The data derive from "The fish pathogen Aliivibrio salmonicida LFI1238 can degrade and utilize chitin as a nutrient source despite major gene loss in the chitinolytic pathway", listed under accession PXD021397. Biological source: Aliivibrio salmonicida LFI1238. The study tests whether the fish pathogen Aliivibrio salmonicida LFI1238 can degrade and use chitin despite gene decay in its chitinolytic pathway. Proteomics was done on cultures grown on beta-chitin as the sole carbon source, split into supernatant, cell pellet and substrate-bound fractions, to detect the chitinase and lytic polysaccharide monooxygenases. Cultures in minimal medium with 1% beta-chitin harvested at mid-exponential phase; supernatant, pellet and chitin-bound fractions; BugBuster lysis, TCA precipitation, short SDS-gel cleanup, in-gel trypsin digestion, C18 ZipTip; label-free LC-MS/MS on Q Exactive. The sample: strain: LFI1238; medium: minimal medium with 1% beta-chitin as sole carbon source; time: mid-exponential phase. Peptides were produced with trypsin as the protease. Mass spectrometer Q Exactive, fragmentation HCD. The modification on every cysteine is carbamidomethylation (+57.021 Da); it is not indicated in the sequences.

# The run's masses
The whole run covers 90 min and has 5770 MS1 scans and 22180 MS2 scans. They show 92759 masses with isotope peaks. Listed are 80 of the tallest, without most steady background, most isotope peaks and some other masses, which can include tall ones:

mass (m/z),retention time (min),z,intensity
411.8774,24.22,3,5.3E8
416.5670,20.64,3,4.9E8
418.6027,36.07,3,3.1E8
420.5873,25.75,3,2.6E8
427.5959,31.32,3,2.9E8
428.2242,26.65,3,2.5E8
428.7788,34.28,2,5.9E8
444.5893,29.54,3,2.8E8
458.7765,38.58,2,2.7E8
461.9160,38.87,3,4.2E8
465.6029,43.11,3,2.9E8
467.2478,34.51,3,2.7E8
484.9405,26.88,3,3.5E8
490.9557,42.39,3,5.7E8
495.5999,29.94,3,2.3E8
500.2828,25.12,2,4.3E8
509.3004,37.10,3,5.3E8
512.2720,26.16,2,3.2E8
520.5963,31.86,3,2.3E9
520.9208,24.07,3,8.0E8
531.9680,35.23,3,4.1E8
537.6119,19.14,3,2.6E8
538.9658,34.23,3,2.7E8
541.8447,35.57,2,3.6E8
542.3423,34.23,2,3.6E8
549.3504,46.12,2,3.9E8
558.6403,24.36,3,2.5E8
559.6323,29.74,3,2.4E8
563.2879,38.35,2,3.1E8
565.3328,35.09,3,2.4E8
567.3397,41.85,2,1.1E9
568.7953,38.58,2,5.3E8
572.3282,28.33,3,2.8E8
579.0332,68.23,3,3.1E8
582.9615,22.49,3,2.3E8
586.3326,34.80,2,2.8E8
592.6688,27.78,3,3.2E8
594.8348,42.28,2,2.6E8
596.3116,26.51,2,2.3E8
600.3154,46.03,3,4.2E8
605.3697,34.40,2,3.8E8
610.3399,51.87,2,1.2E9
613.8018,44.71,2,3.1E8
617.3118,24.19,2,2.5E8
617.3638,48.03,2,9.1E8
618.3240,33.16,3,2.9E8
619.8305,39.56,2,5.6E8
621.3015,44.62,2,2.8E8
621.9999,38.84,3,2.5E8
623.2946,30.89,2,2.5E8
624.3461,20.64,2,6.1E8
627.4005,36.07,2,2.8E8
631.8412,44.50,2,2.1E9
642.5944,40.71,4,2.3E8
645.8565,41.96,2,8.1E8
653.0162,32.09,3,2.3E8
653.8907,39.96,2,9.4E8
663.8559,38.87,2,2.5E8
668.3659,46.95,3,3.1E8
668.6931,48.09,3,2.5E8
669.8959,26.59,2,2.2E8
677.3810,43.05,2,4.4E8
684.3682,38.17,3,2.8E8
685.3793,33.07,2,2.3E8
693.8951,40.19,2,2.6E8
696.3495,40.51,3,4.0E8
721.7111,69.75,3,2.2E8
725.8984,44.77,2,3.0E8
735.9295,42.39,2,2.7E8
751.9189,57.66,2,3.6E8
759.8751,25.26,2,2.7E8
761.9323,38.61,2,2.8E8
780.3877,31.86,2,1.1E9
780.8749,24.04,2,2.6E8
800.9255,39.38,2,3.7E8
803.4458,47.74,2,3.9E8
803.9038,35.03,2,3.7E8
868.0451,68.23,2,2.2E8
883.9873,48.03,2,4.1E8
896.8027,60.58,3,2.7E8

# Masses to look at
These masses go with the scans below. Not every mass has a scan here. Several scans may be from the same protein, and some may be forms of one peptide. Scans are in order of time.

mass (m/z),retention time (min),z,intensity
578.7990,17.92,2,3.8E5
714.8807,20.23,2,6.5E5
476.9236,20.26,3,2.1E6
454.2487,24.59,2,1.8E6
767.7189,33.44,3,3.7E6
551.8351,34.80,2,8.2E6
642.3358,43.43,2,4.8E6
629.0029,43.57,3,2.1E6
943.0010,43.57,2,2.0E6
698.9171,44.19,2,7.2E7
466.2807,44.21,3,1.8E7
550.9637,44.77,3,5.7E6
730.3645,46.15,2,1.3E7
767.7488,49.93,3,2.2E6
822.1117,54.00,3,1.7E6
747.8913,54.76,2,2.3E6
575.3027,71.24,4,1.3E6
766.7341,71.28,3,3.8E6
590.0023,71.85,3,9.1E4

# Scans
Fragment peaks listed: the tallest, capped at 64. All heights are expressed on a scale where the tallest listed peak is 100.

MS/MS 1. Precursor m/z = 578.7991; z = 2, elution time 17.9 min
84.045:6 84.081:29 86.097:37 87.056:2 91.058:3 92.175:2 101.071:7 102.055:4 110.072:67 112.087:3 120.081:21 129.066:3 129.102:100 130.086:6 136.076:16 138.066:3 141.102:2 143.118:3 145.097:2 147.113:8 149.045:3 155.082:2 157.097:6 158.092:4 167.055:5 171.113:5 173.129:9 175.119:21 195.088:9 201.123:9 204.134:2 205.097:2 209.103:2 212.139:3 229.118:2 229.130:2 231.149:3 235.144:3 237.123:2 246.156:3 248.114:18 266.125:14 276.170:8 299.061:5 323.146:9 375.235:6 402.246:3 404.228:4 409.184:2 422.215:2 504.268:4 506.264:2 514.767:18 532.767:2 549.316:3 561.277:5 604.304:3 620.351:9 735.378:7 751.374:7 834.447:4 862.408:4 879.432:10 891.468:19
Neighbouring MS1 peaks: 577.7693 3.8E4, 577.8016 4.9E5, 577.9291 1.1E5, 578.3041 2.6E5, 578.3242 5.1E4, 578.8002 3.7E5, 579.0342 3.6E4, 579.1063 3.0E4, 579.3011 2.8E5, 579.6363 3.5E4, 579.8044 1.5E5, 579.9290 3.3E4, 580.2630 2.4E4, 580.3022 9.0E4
Peak identities:
y1 +R 175.12
y2 +A 246.16
y4 +GV 402.25
y5 +F 549.32
y6 +A 620.35
y7 +D 735.38
y8 +V 834.45
y9 +G 891.47
y10 2+ +H 514.77
b2 +GA 129.07
b3 +H 266.13
b4 +G 323.15
b5 +V 422.22
y1-NH3 158.09
y2-NH3 229.13
b3-H2O 248.11
a2 101.07
internal-GV-CO 129.10
internal-VA-CO 143.12
internal-GV 157.10
internal-VA 171.11
internal-HG 195.09
internal-FG 205.10
internal-AH 209.10
internal-HGVD 409.18
immonium H 110.07
immonium R-NH3 112.09
immonium F 120.08
Peptide matches:
1. GAHGVDAFGVAR, probability 99%
From: Alanine racemase (alr, B6ELK6)

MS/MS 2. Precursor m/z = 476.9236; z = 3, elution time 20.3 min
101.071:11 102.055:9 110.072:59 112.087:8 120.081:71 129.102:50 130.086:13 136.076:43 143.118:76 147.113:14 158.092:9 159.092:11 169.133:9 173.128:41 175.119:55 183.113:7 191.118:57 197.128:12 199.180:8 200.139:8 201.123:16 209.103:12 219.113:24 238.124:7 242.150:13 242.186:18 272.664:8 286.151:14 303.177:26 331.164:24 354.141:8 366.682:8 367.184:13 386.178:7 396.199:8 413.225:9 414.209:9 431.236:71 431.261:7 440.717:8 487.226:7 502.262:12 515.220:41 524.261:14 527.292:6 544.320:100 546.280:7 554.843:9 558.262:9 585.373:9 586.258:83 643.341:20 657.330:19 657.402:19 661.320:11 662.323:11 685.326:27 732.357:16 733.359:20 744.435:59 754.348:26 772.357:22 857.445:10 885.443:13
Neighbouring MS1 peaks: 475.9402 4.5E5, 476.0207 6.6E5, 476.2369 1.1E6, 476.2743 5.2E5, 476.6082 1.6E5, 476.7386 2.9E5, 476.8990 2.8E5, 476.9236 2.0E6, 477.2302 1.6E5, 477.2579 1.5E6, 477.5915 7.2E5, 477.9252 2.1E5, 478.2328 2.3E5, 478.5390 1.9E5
Peak identities:
y1 +R 175.12
y2 +Q 303.18
y3 +Q 431.24
y4 +L 544.32
y4 2+ 272.66
y5 +L 657.40
y6 +S 744.44
b3 +NRD 386.18
b4 +E 515.22
b5 +A 586.26
b6 +V 685.33
b7 +S 772.36
b8 +L 885.44
y1-NH3 158.09
y2-NH3 286.15
y3-H2O 413.23
y3-NH3 414.21
y4-NH3 527.29
b7-H2O 754.35
a4 487.23
a5 558.26
a6 657.33
a8 857.45
internal-SL-CO 173.13
internal-SL-H2O 183.11
internal-SL 201.12
internal-LQ 242.15
immonium Q 101.07
immonium E 102.06
immonium R-NH3 112.09
Peptide matches:
1. NRDEAVSLLQQR, probability 99%
From: Protein-glutamate methylesterase/protein-glutamine glutaminase (cheB, B6EJB6)

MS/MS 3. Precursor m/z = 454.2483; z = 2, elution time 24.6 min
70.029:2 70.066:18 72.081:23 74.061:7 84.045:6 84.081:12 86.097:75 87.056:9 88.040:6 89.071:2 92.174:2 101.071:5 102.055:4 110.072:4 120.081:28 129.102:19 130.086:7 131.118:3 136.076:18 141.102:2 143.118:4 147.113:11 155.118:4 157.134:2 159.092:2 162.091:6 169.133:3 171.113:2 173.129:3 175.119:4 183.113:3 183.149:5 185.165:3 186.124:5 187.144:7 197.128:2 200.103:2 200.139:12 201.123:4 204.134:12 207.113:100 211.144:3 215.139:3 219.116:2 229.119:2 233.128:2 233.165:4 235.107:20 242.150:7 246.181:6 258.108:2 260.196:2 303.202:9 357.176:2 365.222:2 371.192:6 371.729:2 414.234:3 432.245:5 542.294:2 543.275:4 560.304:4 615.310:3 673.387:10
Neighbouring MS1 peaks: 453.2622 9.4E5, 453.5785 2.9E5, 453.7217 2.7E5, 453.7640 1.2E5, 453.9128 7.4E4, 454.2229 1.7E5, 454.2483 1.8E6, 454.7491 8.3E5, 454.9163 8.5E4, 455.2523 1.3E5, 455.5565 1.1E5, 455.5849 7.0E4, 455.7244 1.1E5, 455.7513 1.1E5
Peak identities:
y1 +K 147.11
y2 +G 204.13
y3 +V 303.20
y4 +E 432.25
y5 +Q 560.30
y6 +L 673.39
b2 +SF 235.11
y1-H2O 129.10
y1-NH3 130.09
y2-H2O 186.12
y4-H2O 414.23
y5-H2O 542.29
y5-NH3 543.28
a2 207.11
internal-EV-CO 201.12
internal-EV 229.12
internal-LQ 242.15
internal-QE 258.11
internal-QEV 357.18
internal-LQE 371.19
immonium V 72.08
immonium E-H2O 84.05
immonium K-NH3 84.08
immonium L/I 86.10
immonium Q 101.07
immonium E 102.06
immonium F 120.08
Peptide matches:
1. SFLQEVGK, probability 99%
From: Peptide chain release factor 3 (prfC, B6ENF7)

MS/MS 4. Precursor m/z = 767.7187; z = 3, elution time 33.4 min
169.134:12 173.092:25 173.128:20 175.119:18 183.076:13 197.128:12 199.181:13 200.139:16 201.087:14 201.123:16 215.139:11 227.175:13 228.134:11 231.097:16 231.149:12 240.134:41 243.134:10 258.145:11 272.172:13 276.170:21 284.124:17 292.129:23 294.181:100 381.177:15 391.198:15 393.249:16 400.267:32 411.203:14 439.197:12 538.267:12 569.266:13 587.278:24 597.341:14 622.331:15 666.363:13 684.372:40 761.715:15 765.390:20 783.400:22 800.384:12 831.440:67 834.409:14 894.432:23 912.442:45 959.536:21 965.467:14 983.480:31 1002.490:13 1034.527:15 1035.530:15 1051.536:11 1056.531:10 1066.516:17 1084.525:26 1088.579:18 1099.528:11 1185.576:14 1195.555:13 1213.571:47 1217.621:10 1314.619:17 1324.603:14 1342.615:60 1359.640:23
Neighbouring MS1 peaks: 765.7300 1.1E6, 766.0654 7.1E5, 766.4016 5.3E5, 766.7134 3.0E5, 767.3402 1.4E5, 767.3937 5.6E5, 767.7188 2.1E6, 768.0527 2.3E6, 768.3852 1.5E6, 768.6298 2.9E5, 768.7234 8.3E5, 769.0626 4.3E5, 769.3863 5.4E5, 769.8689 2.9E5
Peak identities:
y2 +FK 294.18
y3 +V 393.25
y3 2+ 197.13
y5 +GF 597.34
y6 +S 684.37
y7 +F 831.44
y8 +K 959.54
y9 +E 1088.58
y10 +E 1217.62
b2 +EA 201.09
b5 +TER 587.28
b7 +PV 783.40
b8 +E 912.44
b9 +A 983.48
b10 +T 1084.53
b11 +E 1213.57
b12 +E 1342.62
y2-H2O 276.17
y6-H2O 666.36
b2-H2O 183.08
b3-H2O 284.12
b5-H2O 569.27
b7-H2O 765.39
b8-H2O 894.43
b9-H2O 965.47
b10-H2O 1066.52
b11-H2O 1195.56
b12-H2O 1324.60
b14-H2O 2+ 800.38
a2 173.09
a10 1056.53
a11 1185.58
a12 1314.62
parent-H2O 3+ 761.72
internal-TE 231.10
internal-EK-H2O 240.13
internal-EK 258.15
internal-FSG 292.13
internal-SGFV 391.20
internal-FSGF 439.20
Peptide matches:
1. EATERPVEATEEKFSGFVFK, probability 99%
From: Peptide chain release factor 3 (prfC, B6ENF7)

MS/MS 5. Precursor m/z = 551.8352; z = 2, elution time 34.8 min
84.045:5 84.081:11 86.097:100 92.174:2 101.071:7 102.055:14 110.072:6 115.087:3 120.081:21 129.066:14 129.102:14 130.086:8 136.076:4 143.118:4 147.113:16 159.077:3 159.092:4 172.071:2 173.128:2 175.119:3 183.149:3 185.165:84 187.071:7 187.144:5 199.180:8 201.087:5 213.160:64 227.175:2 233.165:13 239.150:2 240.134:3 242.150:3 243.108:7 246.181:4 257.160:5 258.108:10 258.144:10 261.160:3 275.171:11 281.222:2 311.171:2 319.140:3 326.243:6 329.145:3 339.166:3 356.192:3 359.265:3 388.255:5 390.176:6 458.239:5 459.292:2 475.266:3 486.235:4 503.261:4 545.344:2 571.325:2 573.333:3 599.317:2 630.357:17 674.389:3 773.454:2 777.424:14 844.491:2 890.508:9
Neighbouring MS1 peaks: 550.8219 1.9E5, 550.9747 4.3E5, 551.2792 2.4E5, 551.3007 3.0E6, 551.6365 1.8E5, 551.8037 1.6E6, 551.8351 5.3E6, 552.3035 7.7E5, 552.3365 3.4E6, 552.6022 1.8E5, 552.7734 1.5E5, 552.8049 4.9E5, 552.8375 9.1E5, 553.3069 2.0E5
Peak identities:
y1 +K 147.11
y2 +Q 275.17
y3 +I 388.26
y4 +A 459.29
y5 +N 573.33
y6 +G 630.36
y7 +F 777.42
y8 +L 890.51
b2 +VL 213.16
b3 +L 326.24
y1-H2O 129.10
y1-NH3 130.09
y2-H2O 257.16
y2-NH3 258.14
a2 185.17
internal-GN 172.07
internal-LL-CO 199.18
internal-LL 227.18
internal-LF-CO 233.17
internal-IQ 242.15
internal-GNA 243.11
internal-LF 261.16
internal-FGN 319.14
internal-GNAI 356.19
internal-FGNA 390.18
immonium Q-NH3 84.05
immonium K-NH3 84.08
immonium L/I 86.10
immonium Q 101.07
immonium F 120.08
Peptide matches:
1. VLLFGNAIQK, probability 99%
From: Peptide chain release factor 3 (prfC, B6ENF7)

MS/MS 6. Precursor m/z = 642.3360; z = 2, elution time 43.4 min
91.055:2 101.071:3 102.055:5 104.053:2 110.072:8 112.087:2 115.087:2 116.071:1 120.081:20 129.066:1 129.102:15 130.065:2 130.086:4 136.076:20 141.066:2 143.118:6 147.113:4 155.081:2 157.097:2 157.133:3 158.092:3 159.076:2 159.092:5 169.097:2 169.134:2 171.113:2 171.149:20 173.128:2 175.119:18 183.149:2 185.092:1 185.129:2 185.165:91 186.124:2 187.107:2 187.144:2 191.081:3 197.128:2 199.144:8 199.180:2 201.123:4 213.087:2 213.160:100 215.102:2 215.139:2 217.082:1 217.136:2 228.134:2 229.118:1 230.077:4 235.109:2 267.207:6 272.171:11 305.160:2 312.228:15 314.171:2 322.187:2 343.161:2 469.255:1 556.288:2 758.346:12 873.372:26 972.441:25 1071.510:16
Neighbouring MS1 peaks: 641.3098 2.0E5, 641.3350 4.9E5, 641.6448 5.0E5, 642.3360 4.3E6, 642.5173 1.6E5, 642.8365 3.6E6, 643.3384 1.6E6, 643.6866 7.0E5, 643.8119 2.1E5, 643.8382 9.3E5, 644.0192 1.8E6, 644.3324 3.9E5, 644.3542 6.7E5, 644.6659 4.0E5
Peak identities:
y1 +R 175.12
y2 +F 322.19
y3 +F 469.26
y4 +S 556.29
y6 +DS 758.35
y7 +D 873.37
y8 +V 972.44
y9 +V 1071.51
b2 +VL 213.16
b3 +V 312.23
y1-NH3 158.09
y2-NH3 305.16
a2 185.17
internal-VV-CO 171.15
internal-VD-CO 187.11
internal-VV 199.14
internal-VD 215.10
internal-SF 235.11
internal-VVD 314.17
immonium R-NH3 112.09
immonium F 120.08
Peptide matches:
1. VLVVDDSSFFR, probability 99%
From: Protein-glutamate methylesterase/protein-glutamine glutaminase (cheB, B6EJB6)

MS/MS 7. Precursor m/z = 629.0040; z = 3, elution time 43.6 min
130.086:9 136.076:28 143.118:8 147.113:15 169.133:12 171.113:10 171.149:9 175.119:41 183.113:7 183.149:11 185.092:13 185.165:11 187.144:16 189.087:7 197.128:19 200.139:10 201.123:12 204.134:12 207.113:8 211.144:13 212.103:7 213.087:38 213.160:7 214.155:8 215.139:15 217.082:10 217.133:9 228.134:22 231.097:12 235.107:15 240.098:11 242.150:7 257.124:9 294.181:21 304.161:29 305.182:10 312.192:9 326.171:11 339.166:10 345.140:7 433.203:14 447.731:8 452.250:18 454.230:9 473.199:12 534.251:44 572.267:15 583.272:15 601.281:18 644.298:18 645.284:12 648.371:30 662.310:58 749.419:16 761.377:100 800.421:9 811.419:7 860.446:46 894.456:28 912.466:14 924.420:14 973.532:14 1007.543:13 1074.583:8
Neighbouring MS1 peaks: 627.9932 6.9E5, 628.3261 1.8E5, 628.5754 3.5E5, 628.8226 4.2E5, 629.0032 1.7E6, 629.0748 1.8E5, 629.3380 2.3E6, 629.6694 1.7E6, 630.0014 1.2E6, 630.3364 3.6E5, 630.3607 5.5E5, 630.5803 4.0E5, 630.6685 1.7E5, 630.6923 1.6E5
Peak identities:
y1 +R 175.12
y2 +E 304.16
y3 +E 433.20
y4 +T 534.25
y5 +Q 662.31
y6 +V 761.38
y7 +V 860.45
y8 +L 973.53
y9 +T 1074.58
b2 +LG 171.11
b6 601.28
b8 +PL 811.42
b9 +T 912.47
y5-H2O 644.30
y5-NH3 645.28
b6-H2O 583.27
b9-H2O 894.46
b10-H2O 1007.54
a2 143.12
internal-PL-CO 183.15
internal-LV-CO 185.17
internal-LT-CO 187.14
internal-LT-H2O 197.13
internal-VQ-CO 200.14
internal-PL 211.14
internal-TE-H2O 213.09
internal-LV 213.16
internal-LT 215.14
internal-VQ 228.13
internal-TE 231.10
internal-PLT-H2O 294.18
internal-PLT 312.19
Peptide matches:
1. LGTEEAPLTLVVQTEER, probability 99%
From: Zinc chelation protein SecC (VSAL_I1393, B6EKQ5)

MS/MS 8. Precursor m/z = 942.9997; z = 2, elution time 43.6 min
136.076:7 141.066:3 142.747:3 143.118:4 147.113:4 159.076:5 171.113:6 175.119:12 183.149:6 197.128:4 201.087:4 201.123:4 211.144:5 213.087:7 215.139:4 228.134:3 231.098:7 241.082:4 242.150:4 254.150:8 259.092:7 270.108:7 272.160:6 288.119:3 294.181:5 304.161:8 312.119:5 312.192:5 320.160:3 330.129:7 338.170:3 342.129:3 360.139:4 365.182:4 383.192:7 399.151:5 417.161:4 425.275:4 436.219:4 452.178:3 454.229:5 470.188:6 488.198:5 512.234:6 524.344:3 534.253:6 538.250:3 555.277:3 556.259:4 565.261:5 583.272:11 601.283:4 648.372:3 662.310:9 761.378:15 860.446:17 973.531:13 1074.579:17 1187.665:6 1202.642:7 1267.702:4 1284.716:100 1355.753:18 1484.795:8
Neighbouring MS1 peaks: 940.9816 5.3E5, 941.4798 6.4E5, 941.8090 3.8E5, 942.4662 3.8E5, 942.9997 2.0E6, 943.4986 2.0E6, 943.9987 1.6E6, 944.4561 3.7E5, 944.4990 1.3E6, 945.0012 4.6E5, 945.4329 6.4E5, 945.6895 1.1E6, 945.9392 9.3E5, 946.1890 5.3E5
The same neutral mass as scan 7, in a different charge state and at about the same time. The peaks in common include scan 7's y1, y2, y4, y5, y6, y7, y8 and y9.
Peak identities:
y1 +R 175.12
y2 +E 304.16
y4 +TE 534.25
y5 +Q 662.31
y6 +V 761.38
y7 +V 860.45
y8 +L 973.53
y9 +T 1074.58
y10 +L 1187.67
y11 +P 1284.72
y12 +A 1355.75
y13 +E 1484.80
b2 +LG 171.11
b3 +T 272.16
b6 +EEA 601.28
b3-H2O 254.15
b4-H2O 383.19
b5-H2O 512.23
b6-H2O 583.27
a2 143.12
internal-GT-H2O 141.07
internal-GT 159.08
internal-PL-CO 183.15
internal-LT-H2O 197.13
internal-EA 201.09
internal-PL 211.14
internal-TE-H2O 213.09
internal-LT 215.14
internal-VQ 228.13
internal-TE 231.10
internal-EE-H2O 241.08
internal-EE 259.09
internal-GTE-H2O 270.11
internal-GTE 288.12
internal-PLT-H2O 294.18
internal-EEA-H2O 312.12
internal-PLT 312.19
internal-EEA 330.13
internal-TEE-H2O 342.13
internal-TEE 360.14
internal-GTEE 417.16
internal-PLTL 425.28
internal-QTEE 488.20
internal-PLTLV 524.34
Peptide matches:
1. LGTEEAPLTLVVQTEER, probability 99%
From: Zinc chelation protein SecC (VSAL_I1393, B6EKQ5)

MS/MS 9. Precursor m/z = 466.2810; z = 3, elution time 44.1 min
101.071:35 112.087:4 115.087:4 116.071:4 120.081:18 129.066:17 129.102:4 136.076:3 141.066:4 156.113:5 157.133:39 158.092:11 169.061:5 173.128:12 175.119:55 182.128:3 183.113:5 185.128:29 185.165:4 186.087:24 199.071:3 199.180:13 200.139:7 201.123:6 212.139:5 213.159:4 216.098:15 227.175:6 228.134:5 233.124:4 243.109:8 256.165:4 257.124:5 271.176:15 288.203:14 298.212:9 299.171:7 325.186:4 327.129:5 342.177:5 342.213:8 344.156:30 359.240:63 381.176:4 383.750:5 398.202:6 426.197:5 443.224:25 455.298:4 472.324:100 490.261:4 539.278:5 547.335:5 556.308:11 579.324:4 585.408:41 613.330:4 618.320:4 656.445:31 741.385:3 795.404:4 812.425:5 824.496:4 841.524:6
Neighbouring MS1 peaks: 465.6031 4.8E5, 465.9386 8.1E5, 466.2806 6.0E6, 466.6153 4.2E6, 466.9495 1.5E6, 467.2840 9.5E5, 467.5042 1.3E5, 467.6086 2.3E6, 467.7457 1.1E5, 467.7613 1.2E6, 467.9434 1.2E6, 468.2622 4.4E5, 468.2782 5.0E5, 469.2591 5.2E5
Peak identities:
y1 +R 175.12
y2 +L 288.20
y3 +A 359.24
y4 +L 472.32
y5 +L 585.41
y6 +A 656.45
y8 +GQ 841.52
b2 +TN 216.10
b3 +Q 344.16
b4 +V 443.22
b5 +L 556.31
b6 +G 613.33
b7 +Q 741.39
b8 +A 812.43
y1-NH3 158.09
y2-NH3 271.18
y3-NH3 342.21
y4-NH3 455.30
y8-NH3 824.50
b2-NH3 199.07
b3-NH3 327.13
b4-NH3 426.20
b5-NH3 539.28
b8-NH3 795.40
internal-AL-CO 157.13
internal-AL 185.13
internal-VL-CO 185.17
internal-GQ 186.09
internal-LL-CO 199.18
internal-QV-CO 200.14
internal-VL 213.16
internal-LL 227.18
internal-QV 228.13
internal-NQ 243.11
internal-GQA 257.12
internal-ALL 298.21
internal-LGQ 299.17
internal-NQV 342.18
immonium Q 101.07
immonium R-NH3 112.09
Peptide matches:
1. TNQVLGQALLALR, probability 99%
From: Tryptophan synthase beta chain (trpB, B6EJA3)

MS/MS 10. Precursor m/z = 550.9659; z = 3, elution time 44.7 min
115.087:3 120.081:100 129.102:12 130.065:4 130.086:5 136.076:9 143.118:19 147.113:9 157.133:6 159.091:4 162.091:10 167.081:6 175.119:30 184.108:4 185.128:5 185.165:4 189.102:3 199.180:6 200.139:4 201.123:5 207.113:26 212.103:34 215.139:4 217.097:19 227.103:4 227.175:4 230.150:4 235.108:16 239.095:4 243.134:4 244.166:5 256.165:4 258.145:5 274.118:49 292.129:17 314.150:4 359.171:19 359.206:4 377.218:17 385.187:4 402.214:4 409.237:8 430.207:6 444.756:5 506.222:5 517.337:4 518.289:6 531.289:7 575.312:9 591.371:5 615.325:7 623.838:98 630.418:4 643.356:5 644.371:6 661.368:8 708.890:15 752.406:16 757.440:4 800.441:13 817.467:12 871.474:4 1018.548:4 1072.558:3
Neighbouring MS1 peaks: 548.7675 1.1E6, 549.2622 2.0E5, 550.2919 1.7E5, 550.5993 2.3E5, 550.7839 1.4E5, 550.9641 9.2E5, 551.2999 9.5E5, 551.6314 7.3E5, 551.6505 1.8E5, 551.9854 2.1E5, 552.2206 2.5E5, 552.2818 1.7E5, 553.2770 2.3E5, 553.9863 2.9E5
Peak identities:
y1 +R 175.12
y4 +LFR 591.37
y6 +PE 817.47
y6 2+ 409.24
y7 2+ +A 444.76
y8 2+ +F 518.29
y9 2+ +N 575.31
y10 2+ +P 623.84
y12 2+ +GI 708.89
y13 2+ +S 752.41
b2 +FS 235.11
b3 +G 292.13
y6-NH3 800.44
y7-NH3 871.47
y8-NH3 1018.55
y10-NH3 2+ 615.33
b2-H2O 217.10
b3-H2O 274.12
a2 207.11
internal-PN-CO 184.11
internal-PN 212.10
internal-EL-CO 215.14
internal-PE 227.10
internal-EL 243.13
internal-SGI 258.15
internal-PNF 359.17
internal-PNFA 430.21
internal-PELFR 643.36
immonium F 120.08
Peptide matches:
1. FSGIPNFAPELFRR, probability 99%
From: Peptide chain release factor 3 (prfC, B6ENF7)

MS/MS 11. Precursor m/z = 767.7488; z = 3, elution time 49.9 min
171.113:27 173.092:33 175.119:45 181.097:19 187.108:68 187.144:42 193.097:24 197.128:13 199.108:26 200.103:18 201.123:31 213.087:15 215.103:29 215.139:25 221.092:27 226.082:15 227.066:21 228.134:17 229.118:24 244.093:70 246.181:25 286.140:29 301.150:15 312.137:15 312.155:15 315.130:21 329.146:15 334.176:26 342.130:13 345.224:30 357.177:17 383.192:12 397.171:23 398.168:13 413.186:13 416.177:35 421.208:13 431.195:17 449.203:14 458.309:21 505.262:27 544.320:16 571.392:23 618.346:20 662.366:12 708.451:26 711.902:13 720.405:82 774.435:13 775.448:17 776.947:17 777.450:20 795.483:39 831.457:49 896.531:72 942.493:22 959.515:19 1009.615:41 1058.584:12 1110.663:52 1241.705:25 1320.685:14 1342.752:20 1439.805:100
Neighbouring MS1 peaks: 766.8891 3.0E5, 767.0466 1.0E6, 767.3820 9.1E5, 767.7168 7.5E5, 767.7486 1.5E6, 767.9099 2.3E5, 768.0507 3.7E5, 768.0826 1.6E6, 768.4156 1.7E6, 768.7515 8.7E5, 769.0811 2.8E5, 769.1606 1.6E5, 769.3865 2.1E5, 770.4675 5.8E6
Peak identities:
y1 +R 175.12
y3 +AV 345.22
y4 +I 458.31
y5 +L 571.39
y6 +H 708.45
y7 +S 795.48
y8 +T 896.53
y9 +L 1009.62
y10 +T 1110.66
y11 +M 1241.71
y12 +T 1342.75
y13 +P 1439.81
y13 2+ 720.41
y14 2+ +L 776.95
b2 +TA 173.09
b3 +Q 301.15
b4 +D 416.18
b4-H2O 398.17
internal-LG 171.11
internal-PT-H2O 181.10
internal-TL-CO 187.14
internal-GY-CO 193.10
internal-TL-H2O 197.13
internal-PT 199.11
internal-AQ 200.10
internal-DL-CO 201.12
internal-TL 215.14
internal-GY 221.09
internal-DL 229.12
internal-QD 244.09
internal-DLG 286.14
internal-AQD 315.13
internal-LGY 334.18
internal-QDL 357.18
internal-PTMT 431.20
internal-DLGY 449.20
y14 2+ isotope 777.45
Peptide matches:
1. TAQDLGYLPTMTLTSHLIAVR, probability 99%
From: Alanine racemase (alr, B6ELK6)

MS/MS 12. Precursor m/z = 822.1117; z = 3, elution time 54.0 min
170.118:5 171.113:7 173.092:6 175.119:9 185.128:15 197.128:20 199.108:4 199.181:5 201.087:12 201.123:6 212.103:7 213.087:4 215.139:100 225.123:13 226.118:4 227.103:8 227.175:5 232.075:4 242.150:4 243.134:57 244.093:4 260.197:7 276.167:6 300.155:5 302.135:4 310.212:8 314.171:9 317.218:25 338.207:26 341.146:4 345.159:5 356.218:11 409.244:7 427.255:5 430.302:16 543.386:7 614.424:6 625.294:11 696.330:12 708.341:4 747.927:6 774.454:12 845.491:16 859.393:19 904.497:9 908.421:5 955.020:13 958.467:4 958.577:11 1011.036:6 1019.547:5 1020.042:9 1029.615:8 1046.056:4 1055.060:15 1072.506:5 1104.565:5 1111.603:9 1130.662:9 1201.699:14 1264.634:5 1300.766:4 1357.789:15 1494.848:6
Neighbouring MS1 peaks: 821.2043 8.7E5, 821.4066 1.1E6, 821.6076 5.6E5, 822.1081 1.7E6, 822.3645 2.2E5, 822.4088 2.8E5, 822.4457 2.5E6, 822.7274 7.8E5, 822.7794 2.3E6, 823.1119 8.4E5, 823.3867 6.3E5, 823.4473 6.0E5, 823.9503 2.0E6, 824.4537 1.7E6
Peak identities:
y2 +LK 260.20
y3 +G 317.22
y4 +L 430.30
y5 +L 543.39
y6 +A 614.42
y7 +C 774.45
y8 +A 845.49
y9 +L 958.58
y10 +A 1029.62
y11 +T 1130.66
y12 +A 1201.70
y13 +V 1300.77
y14 +G 1357.79
y15 +H 1494.85
y15 2+ 747.93
y19 2+ 904.50
y20 2+ +T 955.02
y21 2+ +E 1019.55
y22 2+ +A 1055.06
y23 2+ +I 1111.60
b2 +EI 243.13
b3 +I 356.22
b4 +A 427.26
y21-NH3 2+ 1011.04
y22-H2O 2+ 1046.06
b2-H2O 225.12
b3-H2O 338.21
b4-H2O 409.24
a2 215.14
internal-VA 171.11
internal-AT 173.09
internal-IA 185.13
internal-II-CO 199.18
internal-AE 201.09
internal-II 227.18
internal-AC 232.08
internal-AET 302.14
internal-IAE 314.17
internal-LAC 345.16
y21 2+ isotope 1020.04
Peptide matches:
1. EIIAETGAGQHGVATALACALLGLK, probability 99%
From: Tryptophan synthase beta chain (trpB, B6EJA3)

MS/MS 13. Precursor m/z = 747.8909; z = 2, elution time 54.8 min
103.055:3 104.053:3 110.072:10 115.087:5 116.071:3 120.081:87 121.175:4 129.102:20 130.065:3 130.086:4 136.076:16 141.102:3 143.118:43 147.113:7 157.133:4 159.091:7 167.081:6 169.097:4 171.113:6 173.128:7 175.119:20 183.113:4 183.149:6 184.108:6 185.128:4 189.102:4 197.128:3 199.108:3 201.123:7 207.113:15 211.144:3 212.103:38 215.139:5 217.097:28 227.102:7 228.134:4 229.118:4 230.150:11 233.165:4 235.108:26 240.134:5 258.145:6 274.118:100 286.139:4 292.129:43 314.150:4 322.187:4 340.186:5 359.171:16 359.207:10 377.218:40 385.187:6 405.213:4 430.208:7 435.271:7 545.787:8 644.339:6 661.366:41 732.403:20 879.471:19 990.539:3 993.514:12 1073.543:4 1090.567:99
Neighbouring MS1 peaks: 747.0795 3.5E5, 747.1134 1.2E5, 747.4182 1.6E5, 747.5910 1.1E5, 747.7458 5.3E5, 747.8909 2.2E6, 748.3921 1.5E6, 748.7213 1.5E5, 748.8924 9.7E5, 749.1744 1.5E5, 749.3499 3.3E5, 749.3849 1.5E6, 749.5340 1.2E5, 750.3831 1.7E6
Compared with scan 10, the neutral mass is about 156.11 Da lighter. Recurring here: that scan's b2, b3 and y1. Shifted by that mass, divided by the ion's charge: scan 10's y4 to 435.27 (y3 here), y6 to 661.37 (y5 here), y10 2+ to 545.79 (y9 2+ here).
Peak identities:
y1 +R 175.12
y2 +F 322.19
y3 +L 435.27
y5 +PE 661.37
y6 +A 732.40
y7 +F 879.47
y8 +N 993.51
y9 +P 1090.57
y9 2+ 545.79
b2 +FS 235.11
b3 +G 292.13
b4 +I 405.21
y5-NH3 644.34
y9-NH3 1073.54
b2-H2O 217.10
b3-H2O 274.12
a2 207.11
a4 377.22
internal-AP-CO 141.10
internal-GI-CO 143.12
internal-AP 169.10
internal-GI 171.11
internal-IP-CO 183.15
internal-PN-CO 184.11
internal-PE-CO 199.11
internal-IP 211.14
internal-PN 212.10
internal-PE 227.10
internal-SGI-H2O 240.13
internal-SGI 258.15
internal-PEL 340.19
internal-PNF 359.17
internal-PNFA 430.21
immonium F 120.08
Peptide matches:
1. FSGIPNFAPELFR, probability 99%
From: Peptide chain release factor 3 (prfC, B6ENF7)

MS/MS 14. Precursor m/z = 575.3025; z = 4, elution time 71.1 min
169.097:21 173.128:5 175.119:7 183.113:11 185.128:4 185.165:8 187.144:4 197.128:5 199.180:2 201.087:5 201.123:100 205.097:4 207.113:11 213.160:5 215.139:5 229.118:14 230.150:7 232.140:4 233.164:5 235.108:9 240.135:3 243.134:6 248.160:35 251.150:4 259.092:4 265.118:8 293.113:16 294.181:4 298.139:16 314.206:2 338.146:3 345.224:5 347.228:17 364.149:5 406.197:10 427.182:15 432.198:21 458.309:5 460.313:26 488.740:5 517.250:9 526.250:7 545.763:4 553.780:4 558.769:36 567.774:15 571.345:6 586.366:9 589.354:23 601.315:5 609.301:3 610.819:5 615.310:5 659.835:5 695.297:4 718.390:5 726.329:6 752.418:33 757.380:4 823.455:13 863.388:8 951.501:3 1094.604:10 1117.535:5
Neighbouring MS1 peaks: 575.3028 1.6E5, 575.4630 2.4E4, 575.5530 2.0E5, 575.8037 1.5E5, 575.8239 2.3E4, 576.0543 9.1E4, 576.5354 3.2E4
Peak identities:
y2 +TK 248.16
y3 +V 347.23
y4 +L 460.31
y5 +E 589.35
y6 +Y 752.42
y7 +A 823.46
y10 +GTI 1094.60
y17 2+ 951.50
b2 +DL 229.12
b5 +PAE 526.25
y2-H2O 230.15
y5-H2O 571.35
a2 201.12
internal-PA 169.10
internal-IA 185.13
internal-LV-CO 185.17
internal-TI-CO 187.14
internal-TI-H2O 197.13
internal-AE 201.09
internal-AY-CO 207.11
internal-LV 213.16
internal-TI 215.14
internal-AY 235.11
internal-EL 243.13
internal-HI 251.15
internal-EE 259.09
internal-YE-CO 265.12
internal-YE 293.11
internal-PAE 298.14
internal-LVT 314.21
internal-AEH 338.15
internal-AYE 364.15
internal-YEL 406.20
internal-PAEE 427.18
Peptide matches:
1. DLPAEEVAEHIGTIAYELVTK, probability 99%
From: Alanine racemase (alr, B6ELK6)

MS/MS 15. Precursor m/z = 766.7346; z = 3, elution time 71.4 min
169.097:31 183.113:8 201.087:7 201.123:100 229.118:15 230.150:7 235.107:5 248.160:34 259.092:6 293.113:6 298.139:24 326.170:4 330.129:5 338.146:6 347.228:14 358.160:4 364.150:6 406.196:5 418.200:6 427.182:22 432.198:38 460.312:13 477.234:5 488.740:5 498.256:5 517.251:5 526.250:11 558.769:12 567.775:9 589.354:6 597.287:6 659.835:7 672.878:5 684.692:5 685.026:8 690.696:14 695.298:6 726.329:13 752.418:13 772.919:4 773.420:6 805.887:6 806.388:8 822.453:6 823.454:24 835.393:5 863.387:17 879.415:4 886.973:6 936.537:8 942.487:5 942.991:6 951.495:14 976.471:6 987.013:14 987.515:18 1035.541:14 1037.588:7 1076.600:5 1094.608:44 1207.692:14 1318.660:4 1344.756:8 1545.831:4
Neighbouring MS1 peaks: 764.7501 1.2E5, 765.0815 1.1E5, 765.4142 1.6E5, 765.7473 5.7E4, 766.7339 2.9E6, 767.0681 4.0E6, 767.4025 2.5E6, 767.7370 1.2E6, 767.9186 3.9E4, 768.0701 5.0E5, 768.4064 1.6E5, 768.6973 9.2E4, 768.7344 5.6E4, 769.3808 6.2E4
Same neutral mass as scan 14, in a different charge state and at about the same time. Recurring here: that scan's y2, y3, y4, y5, y6, y7, y10 and y17 2+.
Peak identities:
y2 +TK 248.16
y3 +V 347.23
y4 +L 460.31
y5 +E 589.35
y6 +Y 752.42
y7 +A 823.45
y8 +I 936.54
y9 +T 1037.59
y10 +G 1094.61
y11 +I 1207.69
y12 +H 1344.76
y12 2+ 672.88
y14 2+ +AE 772.92
y15 2+ +V 822.45
y16 2+ +E 886.97
y17 2+ +E 951.50
y18 2+ +A 987.01
y19 2+ +P 1035.54
y19 3+ 690.70
b2 +DL 229.12
b3 +P 326.17
b5 +AE 526.25
y2-H2O 230.15
y10-H2O 1076.60
y17-H2O 2+ 942.49
a2 201.12
a5 498.26
internal-PA 169.10
internal-AE 201.09
internal-AY 235.11
internal-EE 259.09
internal-YE 293.11
internal-PAE 298.14
internal-AEE 330.13
internal-AEH 338.15
internal-EEV 358.16
internal-AYE 364.15
internal-YEL 406.20
internal-PAEE 427.18
internal-IAYE 477.23
internal-PAEEVA 597.29
y14 2+ isotope 773.42
y17-H2O 2+ isotope 942.99
y18 2+ isotope 987.52
Peptide matches:
1. DLPAEEVAEHIGTIAYELVTK, probability 99%
From: Alanine racemase (alr, B6ELK6)

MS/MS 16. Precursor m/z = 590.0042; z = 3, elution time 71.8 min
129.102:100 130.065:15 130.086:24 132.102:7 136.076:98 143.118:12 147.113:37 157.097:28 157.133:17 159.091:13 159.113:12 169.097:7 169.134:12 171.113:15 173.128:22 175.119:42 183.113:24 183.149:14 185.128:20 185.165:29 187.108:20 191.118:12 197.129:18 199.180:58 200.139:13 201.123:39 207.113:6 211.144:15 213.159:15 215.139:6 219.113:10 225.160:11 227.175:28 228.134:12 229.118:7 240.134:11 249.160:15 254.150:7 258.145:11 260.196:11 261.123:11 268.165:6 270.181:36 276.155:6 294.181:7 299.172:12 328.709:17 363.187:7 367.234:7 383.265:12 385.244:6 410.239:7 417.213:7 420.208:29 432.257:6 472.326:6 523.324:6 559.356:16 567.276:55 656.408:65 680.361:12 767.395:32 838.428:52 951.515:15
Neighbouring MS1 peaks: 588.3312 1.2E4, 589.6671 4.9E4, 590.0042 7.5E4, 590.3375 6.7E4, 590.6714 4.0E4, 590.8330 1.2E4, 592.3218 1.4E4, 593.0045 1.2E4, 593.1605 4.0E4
Peak identities:
y1 +K 147.11
y2 +E 276.16
y3 +S 363.19
y4 +G 420.21
y5 +F 567.28
y6 +L 680.36
y7 +S 767.40
y8 +A 838.43
y9 +L 951.52
b2 +GV 157.10
b3 +L 270.18
b4 +I 383.27
y1-NH3 130.09
y2-H2O 258.15
a2 129.10
internal-LA-CO 157.13
internal-LS-CO 173.13
internal-LS-H2O 183.11
internal-LA 185.13
internal-VL-CO 185.17
internal-LI-CO 199.18
internal-LS 201.12
internal-VL 213.16
internal-LI 227.18
internal-ILSA 385.24
immonium Y 136.08
Peptide matches:
1. GVLILSAYLASLFGSEK, probability 99%
From: endopeptidase La (VSAL_II0840, B6ESA7)

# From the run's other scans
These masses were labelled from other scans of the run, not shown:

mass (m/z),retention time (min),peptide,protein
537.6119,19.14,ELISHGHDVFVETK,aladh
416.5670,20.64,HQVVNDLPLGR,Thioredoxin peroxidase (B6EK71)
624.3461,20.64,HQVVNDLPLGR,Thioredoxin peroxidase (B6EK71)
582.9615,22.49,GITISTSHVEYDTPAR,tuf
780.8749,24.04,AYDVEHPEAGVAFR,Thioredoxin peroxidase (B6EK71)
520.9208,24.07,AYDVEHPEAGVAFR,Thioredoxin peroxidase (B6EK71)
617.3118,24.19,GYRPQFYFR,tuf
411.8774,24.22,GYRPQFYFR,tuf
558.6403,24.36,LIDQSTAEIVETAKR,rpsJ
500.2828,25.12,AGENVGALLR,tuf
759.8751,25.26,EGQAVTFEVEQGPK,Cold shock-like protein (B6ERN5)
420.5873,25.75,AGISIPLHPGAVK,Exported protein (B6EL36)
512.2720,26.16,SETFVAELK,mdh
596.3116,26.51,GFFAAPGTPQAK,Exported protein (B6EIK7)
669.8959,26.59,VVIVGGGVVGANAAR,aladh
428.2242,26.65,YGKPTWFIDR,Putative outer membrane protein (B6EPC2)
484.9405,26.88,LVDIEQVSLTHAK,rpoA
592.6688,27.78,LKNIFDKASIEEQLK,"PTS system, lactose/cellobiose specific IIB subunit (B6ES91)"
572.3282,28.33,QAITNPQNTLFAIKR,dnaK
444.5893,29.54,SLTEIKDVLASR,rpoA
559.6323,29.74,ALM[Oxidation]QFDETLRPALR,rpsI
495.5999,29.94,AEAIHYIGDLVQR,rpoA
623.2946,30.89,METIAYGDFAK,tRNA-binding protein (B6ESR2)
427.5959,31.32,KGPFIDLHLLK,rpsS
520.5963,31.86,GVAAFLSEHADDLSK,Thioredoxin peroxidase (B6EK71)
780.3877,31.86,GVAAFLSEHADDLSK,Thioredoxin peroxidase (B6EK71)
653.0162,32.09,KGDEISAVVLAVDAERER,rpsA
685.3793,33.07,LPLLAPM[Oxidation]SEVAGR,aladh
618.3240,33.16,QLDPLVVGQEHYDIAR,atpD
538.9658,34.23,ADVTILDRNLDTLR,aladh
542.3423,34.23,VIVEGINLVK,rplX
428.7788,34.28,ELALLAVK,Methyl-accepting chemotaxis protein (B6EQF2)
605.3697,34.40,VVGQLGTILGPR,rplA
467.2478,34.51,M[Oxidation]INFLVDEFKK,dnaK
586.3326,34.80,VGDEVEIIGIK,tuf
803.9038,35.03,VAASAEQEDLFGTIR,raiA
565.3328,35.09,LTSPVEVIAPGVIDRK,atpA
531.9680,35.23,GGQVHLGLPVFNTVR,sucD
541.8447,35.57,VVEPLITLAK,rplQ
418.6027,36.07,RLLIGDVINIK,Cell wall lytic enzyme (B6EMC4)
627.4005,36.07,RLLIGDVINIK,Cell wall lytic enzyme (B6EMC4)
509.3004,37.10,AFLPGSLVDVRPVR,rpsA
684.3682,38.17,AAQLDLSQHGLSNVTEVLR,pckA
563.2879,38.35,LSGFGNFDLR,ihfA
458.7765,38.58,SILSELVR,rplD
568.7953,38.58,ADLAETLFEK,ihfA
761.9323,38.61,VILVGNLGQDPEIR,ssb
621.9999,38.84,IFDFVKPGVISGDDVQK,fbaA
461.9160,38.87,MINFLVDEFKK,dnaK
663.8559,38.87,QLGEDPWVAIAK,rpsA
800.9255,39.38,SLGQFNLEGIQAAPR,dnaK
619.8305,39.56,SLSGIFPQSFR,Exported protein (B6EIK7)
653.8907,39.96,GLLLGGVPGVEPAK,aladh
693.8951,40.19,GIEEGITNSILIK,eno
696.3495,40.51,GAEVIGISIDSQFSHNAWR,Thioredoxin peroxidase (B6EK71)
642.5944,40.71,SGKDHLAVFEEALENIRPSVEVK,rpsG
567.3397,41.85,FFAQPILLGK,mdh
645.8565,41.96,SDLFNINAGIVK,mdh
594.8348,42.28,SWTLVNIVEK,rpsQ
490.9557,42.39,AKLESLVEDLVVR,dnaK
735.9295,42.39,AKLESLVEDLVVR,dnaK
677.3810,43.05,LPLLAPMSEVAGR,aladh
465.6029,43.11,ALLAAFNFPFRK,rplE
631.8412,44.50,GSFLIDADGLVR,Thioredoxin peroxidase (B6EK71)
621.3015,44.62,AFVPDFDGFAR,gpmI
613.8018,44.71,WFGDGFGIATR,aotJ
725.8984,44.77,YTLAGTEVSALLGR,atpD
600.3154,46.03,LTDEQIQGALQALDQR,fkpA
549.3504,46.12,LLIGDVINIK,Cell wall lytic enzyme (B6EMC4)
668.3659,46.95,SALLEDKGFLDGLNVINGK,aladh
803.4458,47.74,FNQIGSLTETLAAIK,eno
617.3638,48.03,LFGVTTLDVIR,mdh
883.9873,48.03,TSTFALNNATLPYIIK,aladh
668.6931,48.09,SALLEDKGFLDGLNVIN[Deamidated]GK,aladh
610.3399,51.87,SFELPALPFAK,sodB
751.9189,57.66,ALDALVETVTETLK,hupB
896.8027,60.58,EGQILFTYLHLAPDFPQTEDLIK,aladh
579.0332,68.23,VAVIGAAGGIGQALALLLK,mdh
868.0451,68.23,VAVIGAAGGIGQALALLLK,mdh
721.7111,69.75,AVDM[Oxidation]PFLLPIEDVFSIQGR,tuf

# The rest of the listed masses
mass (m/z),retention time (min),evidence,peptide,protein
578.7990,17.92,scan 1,GAHGVDAFGVAR,alr
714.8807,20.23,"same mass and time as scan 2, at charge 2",NRDEAVSLLQQR,cheB
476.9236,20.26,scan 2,NRDEAVSLLQQR,cheB
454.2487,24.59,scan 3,SFLQEVGK,prfC
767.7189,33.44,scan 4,EATERPVEATEEKFSGFVFK,prfC
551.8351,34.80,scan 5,VLLFGNAIQK,prfC
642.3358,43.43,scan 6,VLVVDDSSFFR,cheB
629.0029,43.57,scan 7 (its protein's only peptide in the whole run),LGTEEAPLTLVVQTEER,Zinc chelation protein SecC (B6EKQ5) (rests on one peptide)
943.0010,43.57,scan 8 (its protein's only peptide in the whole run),LGTEEAPLTLVVQTEER,Zinc chelation protein SecC (B6EKQ5) (rests on one peptide)
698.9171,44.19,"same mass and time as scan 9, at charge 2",TNQVLGQALLALR,trpB
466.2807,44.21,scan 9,TNQVLGQALLALR,trpB
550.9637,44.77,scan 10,FSGIPNFAPELFRR,prfC
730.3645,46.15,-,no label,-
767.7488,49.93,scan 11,TAQDLGYLPTMTLTSHLIAVR,alr
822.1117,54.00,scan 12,EIIAETGAGQHGVATALACALLGLK,trpB
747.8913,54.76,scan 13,FSGIPNFAPELFR,prfC
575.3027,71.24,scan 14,DLPAEEVAEHIGTIAYELVTK,alr
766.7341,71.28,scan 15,DLPAEEVAEHIGTIAYELVTK,alr
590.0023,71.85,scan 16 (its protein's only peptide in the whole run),GVLILSAYLASLFGSEK,endopeptidase La (B6ESA7) (rests on one peptide)

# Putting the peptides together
- Scans 1, 11, 14 and 15: 3 peptides of Alanine racemase (alr, B6ELK6). These scans cover residues 48-59, 224-244 and 327-347 of its 358 residues.
- Scans 2 and 6: 2 peptides of Protein-glutamate methylesterase/protein-glutamine glutaminase (cheB, B6EJB6). These scans cover residues 5-15 and 114-125 of its 380 residues.
- Scans 3, 4, 5, 10 and 13: 5 peptides of Peptide chain release factor 3 (prfC, B6ENF7). These scans cover residues 2-9, 30-39, 280-299 and 384-397 of its 526 residues.
- Scans 9 and 12: 2 peptides of Tryptophan synthase beta chain (trpB, B6EJA3). These scans cover residues 87-99 and 104-128 of its 396 residues.